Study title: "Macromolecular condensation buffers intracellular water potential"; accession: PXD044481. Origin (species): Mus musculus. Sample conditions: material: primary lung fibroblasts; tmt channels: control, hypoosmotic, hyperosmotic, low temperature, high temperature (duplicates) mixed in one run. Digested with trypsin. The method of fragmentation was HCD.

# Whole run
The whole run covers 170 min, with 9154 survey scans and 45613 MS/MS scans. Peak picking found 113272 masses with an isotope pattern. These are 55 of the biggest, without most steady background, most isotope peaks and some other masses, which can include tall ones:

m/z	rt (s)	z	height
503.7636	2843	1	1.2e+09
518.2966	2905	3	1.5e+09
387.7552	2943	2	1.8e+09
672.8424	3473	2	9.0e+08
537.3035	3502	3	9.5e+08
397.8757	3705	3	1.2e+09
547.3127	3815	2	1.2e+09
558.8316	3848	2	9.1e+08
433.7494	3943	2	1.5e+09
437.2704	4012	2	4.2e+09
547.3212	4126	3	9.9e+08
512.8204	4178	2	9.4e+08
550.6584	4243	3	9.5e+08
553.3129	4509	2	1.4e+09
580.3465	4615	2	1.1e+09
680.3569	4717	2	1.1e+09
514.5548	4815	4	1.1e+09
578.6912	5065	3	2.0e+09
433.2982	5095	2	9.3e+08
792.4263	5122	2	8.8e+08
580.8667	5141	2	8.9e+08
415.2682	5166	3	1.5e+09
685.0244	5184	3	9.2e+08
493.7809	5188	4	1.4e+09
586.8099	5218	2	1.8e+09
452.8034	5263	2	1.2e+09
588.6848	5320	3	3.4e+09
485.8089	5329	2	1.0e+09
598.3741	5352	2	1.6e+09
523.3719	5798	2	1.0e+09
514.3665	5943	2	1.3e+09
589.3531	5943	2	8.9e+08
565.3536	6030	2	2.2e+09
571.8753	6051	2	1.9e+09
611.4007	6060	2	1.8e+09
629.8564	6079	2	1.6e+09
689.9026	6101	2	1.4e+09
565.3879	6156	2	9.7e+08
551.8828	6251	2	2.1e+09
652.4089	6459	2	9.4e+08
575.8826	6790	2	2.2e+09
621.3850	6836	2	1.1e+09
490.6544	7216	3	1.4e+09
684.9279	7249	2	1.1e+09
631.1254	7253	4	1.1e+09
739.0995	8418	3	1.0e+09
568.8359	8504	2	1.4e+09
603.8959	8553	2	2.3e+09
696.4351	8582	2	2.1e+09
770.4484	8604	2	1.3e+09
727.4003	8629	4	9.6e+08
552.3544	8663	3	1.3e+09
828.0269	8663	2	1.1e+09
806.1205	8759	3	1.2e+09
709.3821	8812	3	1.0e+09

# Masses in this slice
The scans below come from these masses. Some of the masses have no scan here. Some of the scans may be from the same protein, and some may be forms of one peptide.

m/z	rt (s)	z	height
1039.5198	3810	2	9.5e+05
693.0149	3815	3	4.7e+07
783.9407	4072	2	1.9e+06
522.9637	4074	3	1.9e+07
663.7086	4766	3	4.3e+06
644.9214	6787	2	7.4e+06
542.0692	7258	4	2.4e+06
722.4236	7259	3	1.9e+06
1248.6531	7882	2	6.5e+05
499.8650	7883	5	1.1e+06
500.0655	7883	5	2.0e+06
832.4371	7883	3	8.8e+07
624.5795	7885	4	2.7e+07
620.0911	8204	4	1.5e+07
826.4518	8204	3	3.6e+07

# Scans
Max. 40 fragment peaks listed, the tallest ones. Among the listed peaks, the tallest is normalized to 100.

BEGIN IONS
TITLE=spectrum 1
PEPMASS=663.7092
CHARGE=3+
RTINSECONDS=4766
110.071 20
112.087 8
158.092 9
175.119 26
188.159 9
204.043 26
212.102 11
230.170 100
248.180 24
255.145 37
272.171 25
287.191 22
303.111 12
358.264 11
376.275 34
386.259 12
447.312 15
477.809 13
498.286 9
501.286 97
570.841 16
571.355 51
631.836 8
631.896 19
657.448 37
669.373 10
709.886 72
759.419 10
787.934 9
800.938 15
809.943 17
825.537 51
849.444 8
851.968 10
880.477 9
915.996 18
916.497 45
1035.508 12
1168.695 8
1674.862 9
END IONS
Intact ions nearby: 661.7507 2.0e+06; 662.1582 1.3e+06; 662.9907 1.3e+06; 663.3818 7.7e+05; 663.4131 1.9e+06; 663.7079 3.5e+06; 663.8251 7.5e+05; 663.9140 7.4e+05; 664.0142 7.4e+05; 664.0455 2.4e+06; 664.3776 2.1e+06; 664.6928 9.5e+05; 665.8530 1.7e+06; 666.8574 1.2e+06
Peaks accounted for:
175.119 → y_1
272.171 → y_2
571.355 → y_5
849.444 → y_7
1035.508 → y_9
851.968 → y_13++
287.191 → b_1
498.286 → b_3
477.809 → b_5++
570.841 → b_7++
709.886 → b_9++
759.419 → b_10++
809.943 → b_11++
158.092 → y_1-NH3
255.145 → y_2-NH3
800.938 → b_11-H2O++
112.087 → immonium R-NH3
230.170 → tag ion
Plausible peptides:
  [TMT6plex]-GPNVK[TMT6plex]GEYDVTVPR (near certain)

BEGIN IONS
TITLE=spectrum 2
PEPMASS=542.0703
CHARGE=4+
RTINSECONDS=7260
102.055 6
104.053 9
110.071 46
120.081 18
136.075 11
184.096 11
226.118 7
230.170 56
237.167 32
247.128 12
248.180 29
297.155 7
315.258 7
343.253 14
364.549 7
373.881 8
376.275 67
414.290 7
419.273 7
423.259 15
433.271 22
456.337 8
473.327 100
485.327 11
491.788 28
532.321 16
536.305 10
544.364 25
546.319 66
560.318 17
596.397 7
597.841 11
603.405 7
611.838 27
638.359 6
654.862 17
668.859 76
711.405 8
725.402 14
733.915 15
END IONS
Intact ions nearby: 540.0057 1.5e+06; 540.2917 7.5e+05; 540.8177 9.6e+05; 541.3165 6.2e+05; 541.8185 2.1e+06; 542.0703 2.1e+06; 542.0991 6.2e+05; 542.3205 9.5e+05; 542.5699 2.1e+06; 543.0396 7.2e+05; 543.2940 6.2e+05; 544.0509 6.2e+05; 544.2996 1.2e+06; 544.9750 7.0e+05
Peaks accounted for:
376.275 → y_1
473.327 → y_2
237.167 → y_2++
544.364 → y_3
433.271 → b_3++
546.319 → b_5++
102.055 → immonium E
104.053 → immonium M
120.081 → immonium F
230.170 → tag ion
Plausible peptides:
  [TMT6plex]-FK[TMT6plex]MPEM[Oxidation]NIRAPK[TMT6plex] (very likely)

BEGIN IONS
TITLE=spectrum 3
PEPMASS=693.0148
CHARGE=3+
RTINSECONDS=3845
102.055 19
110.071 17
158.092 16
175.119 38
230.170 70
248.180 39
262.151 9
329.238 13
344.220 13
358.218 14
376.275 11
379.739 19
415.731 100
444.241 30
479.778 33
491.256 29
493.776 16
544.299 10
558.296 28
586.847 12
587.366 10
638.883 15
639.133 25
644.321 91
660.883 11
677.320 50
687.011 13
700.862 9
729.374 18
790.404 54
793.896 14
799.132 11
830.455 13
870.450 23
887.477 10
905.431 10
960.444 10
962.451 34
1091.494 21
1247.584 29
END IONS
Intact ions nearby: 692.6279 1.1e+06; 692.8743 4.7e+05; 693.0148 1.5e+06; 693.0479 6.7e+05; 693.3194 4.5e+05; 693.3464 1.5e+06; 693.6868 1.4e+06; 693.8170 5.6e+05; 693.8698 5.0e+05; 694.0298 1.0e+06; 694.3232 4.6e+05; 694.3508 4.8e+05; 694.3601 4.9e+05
Peaks accounted for:
175.119 → y_1
262.151 → y_2
491.256 → y_4
677.320 → y_6
790.404 → y_7
905.431 → y_8
962.451 → y_9
1091.494 → y_10
1247.584 → y_12
358.218 → b_4++
830.455 → b_5
415.731 → b_5++
887.477 → b_6
444.241 → b_6++
493.776 → b_7++
558.296 → b_8++
644.321 → b_10++
700.862 → b_11++
729.374 → b_12++
793.896 → b_13++
158.092 → y_1-NH3
870.450 → b_6-NH3
687.011 → parent-H2O+++
102.055 → immonium E
230.170 → tag ion
Plausible peptides:
  [TMT6plex]-LRSEDGVEGDLGETQSR (near certain)

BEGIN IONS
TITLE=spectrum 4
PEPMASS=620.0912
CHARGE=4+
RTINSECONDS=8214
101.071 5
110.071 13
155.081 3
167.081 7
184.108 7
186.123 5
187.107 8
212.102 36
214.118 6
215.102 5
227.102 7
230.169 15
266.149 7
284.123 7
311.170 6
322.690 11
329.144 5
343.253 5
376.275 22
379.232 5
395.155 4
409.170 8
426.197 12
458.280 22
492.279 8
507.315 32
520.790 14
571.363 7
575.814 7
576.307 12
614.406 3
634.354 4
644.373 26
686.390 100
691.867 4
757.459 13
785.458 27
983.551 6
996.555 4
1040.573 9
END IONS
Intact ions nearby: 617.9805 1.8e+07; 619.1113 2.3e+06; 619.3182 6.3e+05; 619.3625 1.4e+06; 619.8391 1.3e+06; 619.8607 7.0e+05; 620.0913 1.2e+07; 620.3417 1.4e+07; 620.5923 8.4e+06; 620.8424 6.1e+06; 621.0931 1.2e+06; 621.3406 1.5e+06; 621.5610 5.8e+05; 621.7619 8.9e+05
Peaks accounted for:
376.275 → y_1
507.315 → y_2
644.373 → y_3
322.690 → y_3++
757.459 → y_4
379.232 → y_4++
983.551 → y_6
492.279 → y_6++
1040.573 → y_7
520.790 → y_7++
634.354 → y_9++
691.867 → y_10++
343.253 → b_1
458.280 → b_2
571.363 → b_3
686.390 → b_4
785.458 → b_5
996.555 → b_7
575.814 → y_8-H2O++
576.307 → y_8-NH3++
155.081 → internal GP
184.108 → internal PN-CO
186.123 → internal NV-CO
187.107 → internal DV-CO
212.102 → internal PN
214.118 → internal NV
215.102 → internal DV
227.102 → internal PE
284.123 → internal GPE
311.170 → internal VPN
329.144 → internal NVD
426.197 → internal DVPN
101.071 → immonium Q
110.071 → immonium H
230.169 → tag ion
Plausible peptides:
  [TMT6plex]-LDIDVPNVDVQGPELHMK[TMT6plex] (near certain)

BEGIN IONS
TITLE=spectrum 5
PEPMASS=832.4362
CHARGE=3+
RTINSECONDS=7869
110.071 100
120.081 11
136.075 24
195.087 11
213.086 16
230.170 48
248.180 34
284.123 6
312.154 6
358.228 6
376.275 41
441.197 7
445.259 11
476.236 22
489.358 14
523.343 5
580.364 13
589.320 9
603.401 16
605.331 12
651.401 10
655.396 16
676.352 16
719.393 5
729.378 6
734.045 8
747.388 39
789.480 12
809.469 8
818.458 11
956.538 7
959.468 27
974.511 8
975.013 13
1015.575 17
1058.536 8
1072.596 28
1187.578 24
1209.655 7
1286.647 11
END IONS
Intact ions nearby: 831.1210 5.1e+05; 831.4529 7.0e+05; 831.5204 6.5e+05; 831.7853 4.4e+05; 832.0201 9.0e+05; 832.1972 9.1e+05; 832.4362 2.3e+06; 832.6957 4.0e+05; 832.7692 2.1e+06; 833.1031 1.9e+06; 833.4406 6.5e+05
Peaks accounted for:
376.275 → y_1
489.358 → y_2
603.401 → y_3
789.480 → y_4
1015.575 → y_6
1072.596 → y_7
1209.655 → y_8
605.331 → y_8++
719.393 → y_10++
476.236 → b_2
589.320 → b_3
676.352 → b_4
747.388 → b_5
959.468 → b_7
1058.536 → b_8
1187.578 → b_9
1286.647 → b_10
729.378 → b_5-H2O
195.087 → internal HG
213.086 → internal PD
284.123 → internal APD
312.154 → internal PDV
441.197 → internal PDVE
110.071 → immonium H
230.170 → tag ion
Plausible peptides:
  [TMT6plex]-MDISAPDVEVHGPEWNLK[TMT6plex] (near certain)

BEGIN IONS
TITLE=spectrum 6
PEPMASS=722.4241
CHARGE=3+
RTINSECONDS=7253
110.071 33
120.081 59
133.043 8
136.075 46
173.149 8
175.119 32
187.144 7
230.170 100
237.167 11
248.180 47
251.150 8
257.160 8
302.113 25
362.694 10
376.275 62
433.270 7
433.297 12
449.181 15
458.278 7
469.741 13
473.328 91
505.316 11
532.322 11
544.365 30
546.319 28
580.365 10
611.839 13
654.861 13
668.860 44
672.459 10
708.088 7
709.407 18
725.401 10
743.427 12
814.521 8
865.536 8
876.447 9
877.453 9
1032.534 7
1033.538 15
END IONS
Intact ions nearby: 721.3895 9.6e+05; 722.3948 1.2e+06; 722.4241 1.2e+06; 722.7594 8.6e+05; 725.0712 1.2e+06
The same neutral mass as scan 2, in a different charge state and at about the same time. The peaks in common include that scan's b_3++, b_5++, y_1, y_2, y_2++ and y_3.
Peaks accounted for:
376.275 → y_1
473.328 → y_2
237.167 → y_2++
544.365 → y_3
865.536 → b_3
433.270 → b_3++
546.319 → b_5++
120.081 → immonium F
230.170 → tag ion
Plausible peptides:
  [TMT6plex]-FK[TMT6plex]MPEM[Oxidation]NIRAPK[TMT6plex] (very likely)

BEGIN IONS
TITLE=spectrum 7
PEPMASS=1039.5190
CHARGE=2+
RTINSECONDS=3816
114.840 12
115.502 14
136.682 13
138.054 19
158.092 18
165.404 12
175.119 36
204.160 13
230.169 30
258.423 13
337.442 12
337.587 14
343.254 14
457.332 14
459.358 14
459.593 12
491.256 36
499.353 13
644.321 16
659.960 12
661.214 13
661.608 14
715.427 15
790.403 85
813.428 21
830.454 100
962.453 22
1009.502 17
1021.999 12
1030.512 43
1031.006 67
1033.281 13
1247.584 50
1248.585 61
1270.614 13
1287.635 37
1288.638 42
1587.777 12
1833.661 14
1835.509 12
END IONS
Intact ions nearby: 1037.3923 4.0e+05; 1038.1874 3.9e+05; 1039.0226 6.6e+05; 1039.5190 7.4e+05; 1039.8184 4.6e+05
Peaks accounted for:
175.119 → y_1
491.256 → y_4
790.403 → y_7
962.453 → y_9
1247.584 → y_12
343.254 → b_1
499.353 → b_2
715.427 → b_4
830.454 → b_5
1287.635 → b_10
644.321 → b_10++
158.092 → y_1-NH3
813.428 → b_5-NH3
1270.614 → b_10-NH3
1030.512 → parent-NH3++
230.169 → tag ion
1031.006 → parent-NH3++ M+1
1248.585 → y_12 M+1
1288.638 → b_10 M+1
Plausible peptides:
  [TMT6plex]-LRSEDGVEGDLGETQSR picked at isotope +1 (near certain)

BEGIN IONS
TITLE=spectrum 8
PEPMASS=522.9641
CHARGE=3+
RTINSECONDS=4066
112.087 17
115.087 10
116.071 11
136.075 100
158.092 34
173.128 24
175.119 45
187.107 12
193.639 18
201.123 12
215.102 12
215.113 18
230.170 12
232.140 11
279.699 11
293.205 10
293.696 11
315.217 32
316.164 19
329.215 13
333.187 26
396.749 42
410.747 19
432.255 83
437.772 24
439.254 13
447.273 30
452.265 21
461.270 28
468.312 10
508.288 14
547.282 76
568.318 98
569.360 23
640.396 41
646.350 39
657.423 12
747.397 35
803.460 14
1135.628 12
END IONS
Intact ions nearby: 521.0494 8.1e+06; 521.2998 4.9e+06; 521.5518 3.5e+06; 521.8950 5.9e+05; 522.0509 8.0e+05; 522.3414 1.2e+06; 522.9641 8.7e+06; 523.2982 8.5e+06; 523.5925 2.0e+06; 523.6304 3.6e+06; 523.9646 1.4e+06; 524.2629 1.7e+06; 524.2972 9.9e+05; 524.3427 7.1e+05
Peaks accounted for:
175.119 → y_1
232.140 → y_2
333.187 → y_3
432.255 → y_4
547.282 → y_5
646.350 → y_6
747.397 → y_7
193.639 → b_1++
293.696 → b_3++
657.423 → b_4
329.215 → b_4++
410.747 → b_5++
461.270 → b_6++
1135.628 → b_8
568.318 → b_8++
158.092 → y_1-NH3
215.113 → y_2-NH3
316.164 → y_3-NH3
468.312 → b_2-NH3
569.360 → b_3-NH3
640.396 → b_4-NH3
803.460 → b_5-NH3
452.265 → b_6-H2O++
173.128 → internal VT-CO
187.107 → internal VD-CO
201.123 → internal VT
215.102 → internal VD
112.087 → immonium R-NH3
136.075 → immonium Y
230.170 → tag ion
Plausible peptides:
  [TMT6plex]-RVTAYTVDVTGR (near certain)

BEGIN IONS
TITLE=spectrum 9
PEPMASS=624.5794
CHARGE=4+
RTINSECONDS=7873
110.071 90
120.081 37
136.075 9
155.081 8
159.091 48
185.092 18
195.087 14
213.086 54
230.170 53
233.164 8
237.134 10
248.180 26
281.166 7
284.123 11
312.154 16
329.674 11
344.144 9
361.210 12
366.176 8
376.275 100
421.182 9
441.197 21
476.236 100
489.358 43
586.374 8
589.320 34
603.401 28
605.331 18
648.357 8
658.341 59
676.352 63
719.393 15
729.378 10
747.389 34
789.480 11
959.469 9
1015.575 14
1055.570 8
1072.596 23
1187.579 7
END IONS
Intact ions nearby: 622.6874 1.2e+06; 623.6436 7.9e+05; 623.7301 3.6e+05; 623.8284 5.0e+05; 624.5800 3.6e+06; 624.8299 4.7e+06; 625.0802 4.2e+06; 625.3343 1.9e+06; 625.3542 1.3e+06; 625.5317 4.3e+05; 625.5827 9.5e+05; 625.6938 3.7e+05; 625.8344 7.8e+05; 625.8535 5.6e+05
The same neutral mass as scan 5, in a different charge state and at about the same time. Shared peaks include scan 5's y_1, y_2, y_3, y_4, y_6, y_7, y_8++ and y_10++.
Peaks accounted for:
376.275 → y_1
489.358 → y_2
603.401 → y_3
789.480 → y_4
1015.575 → y_6
1072.596 → y_7
605.331 → y_8++
719.393 → y_10++
361.210 → b_1
476.236 → b_2
589.320 → b_3
676.352 → b_4
747.389 → b_5
959.469 → b_7
1187.579 → b_9
586.374 → y_3-NH3
1055.570 → y_7-NH3
658.341 → b_4-H2O
729.378 → b_5-H2O
648.357 → a_4
155.081 → internal GP
185.092 → internal PD-CO
195.087 → internal HG
213.086 → internal PD
237.134 → internal VH
284.123 → internal APD
312.154 → internal PDV
344.144 → internal DVE
366.176 → internal EVH
421.182 → internal HGPE
441.197 → internal PDVE
110.071 → immonium H
159.091 → immonium W
230.170 → tag ion
Plausible peptides:
  [TMT6plex]-MDISAPDVEVHGPEWNLK[TMT6plex] (near certain)

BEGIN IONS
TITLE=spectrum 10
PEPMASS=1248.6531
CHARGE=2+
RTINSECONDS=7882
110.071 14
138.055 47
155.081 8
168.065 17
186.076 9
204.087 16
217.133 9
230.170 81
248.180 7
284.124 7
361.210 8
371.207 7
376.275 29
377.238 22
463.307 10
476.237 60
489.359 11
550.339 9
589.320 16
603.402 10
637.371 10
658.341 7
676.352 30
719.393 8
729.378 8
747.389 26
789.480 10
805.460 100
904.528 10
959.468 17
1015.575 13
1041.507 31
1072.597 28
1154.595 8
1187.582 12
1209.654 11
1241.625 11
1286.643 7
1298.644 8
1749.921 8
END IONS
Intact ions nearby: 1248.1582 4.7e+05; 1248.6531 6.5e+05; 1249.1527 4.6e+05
Peaks accounted for:
376.275 → y_1
489.359 → y_2
603.402 → y_3
789.480 → y_4
1015.575 → y_6
1072.597 → y_7
1209.654 → y_8
719.393 → y_10++
361.210 → b_1
476.237 → b_2
589.320 → b_3
676.352 → b_4
747.389 → b_5
959.468 → b_7
1187.582 → b_9
1286.643 → b_10
658.341 → b_4-H2O
729.378 → b_5-H2O
155.081 → internal GP
284.124 → internal APD
110.071 → immonium H
230.170 → tag ion
Plausible peptides:
  [TMT6plex]-MDISAPDVEVHGPEWNLK[TMT6plex] picked at isotope +1 (near certain)

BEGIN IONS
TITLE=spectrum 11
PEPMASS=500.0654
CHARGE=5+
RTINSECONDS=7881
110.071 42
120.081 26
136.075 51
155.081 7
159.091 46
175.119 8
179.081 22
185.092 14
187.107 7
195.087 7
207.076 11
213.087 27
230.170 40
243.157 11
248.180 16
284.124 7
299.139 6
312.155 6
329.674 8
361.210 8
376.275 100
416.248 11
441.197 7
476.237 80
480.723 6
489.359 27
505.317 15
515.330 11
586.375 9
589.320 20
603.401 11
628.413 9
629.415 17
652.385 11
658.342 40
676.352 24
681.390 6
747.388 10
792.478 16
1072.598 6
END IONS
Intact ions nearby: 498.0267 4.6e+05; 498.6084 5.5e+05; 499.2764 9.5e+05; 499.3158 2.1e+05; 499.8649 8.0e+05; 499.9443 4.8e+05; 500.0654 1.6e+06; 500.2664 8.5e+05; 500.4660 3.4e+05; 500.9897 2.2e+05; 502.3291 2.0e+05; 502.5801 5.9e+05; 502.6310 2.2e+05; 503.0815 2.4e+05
Peaks accounted for:
376.275 → y_1
489.359 → y_2
603.401 → y_3
1072.598 → y_7
361.210 → b_1
476.237 → b_2
589.320 → b_3
676.352 → b_4
747.388 → b_5
586.375 → y_3-NH3
658.342 → b_4-H2O
155.081 → internal GP
185.092 → internal PD-CO
195.087 → internal HG
213.087 → internal PD
284.124 → internal APD
312.155 → internal PDV
441.197 → internal PDVE
110.071 → immonium H
159.091 → immonium W
230.170 → tag ion
Plausible peptides:
  [TMT6plex]-MDISAPDVEVHGPEWNLK[TMT6plex] picked at isotope +1 (near certain)

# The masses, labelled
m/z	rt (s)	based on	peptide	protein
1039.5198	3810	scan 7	[TMT6plex]-LRSEDGVEGDLGETQSR picked at isotope +1	Ahnak
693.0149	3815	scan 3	[TMT6plex]-LRSEDGVEGDLGETQSR	Ahnak
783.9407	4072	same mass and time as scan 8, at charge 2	[TMT6plex]-RVTAYTVDVTGR	Ahnak
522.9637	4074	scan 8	[TMT6plex]-RVTAYTVDVTGR	Ahnak
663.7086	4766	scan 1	[TMT6plex]-GPNVK[TMT6plex]GEYDVTVPR	Ahnak
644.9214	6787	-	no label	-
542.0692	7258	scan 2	[TMT6plex]-FK[TMT6plex]MPEM[Oxidation]NIRAPK[TMT6plex]	Ahnak
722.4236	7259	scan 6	[TMT6plex]-FK[TMT6plex]MPEM[Oxidation]NIRAPK[TMT6plex]	Ahnak
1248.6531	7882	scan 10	[TMT6plex]-MDISAPDVEVHGPEWNLK[TMT6plex] picked at isotope +1	Ahnak
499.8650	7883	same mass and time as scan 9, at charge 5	[TMT6plex]-MDISAPDVEVHGPEWNLK[TMT6plex]	Ahnak
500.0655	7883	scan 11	[TMT6plex]-MDISAPDVEVHGPEWNLK[TMT6plex] picked at isotope +1	Ahnak
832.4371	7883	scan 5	[TMT6plex]-MDISAPDVEVHGPEWNLK[TMT6plex]	Ahnak
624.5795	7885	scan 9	[TMT6plex]-MDISAPDVEVHGPEWNLK[TMT6plex]	Ahnak
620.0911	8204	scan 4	[TMT6plex]-LDIDVPNVDVQGPELHMK[TMT6plex]	Ahnak
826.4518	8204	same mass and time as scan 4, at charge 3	[TMT6plex]-LDIDVPNVDVQGPELHMK[TMT6plex]	Ahnak

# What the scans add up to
- Scans 1, 2, 3, 4, 5, 6, 7, 8, 9, 10 and 11: 6 peptides of AHNAK nucleoprotein (Ahnak, E9Q616). These scans cover residues 134-150, 157-168, 616-633, 805-816, 828-841 and 858-875 of its 5656 residues.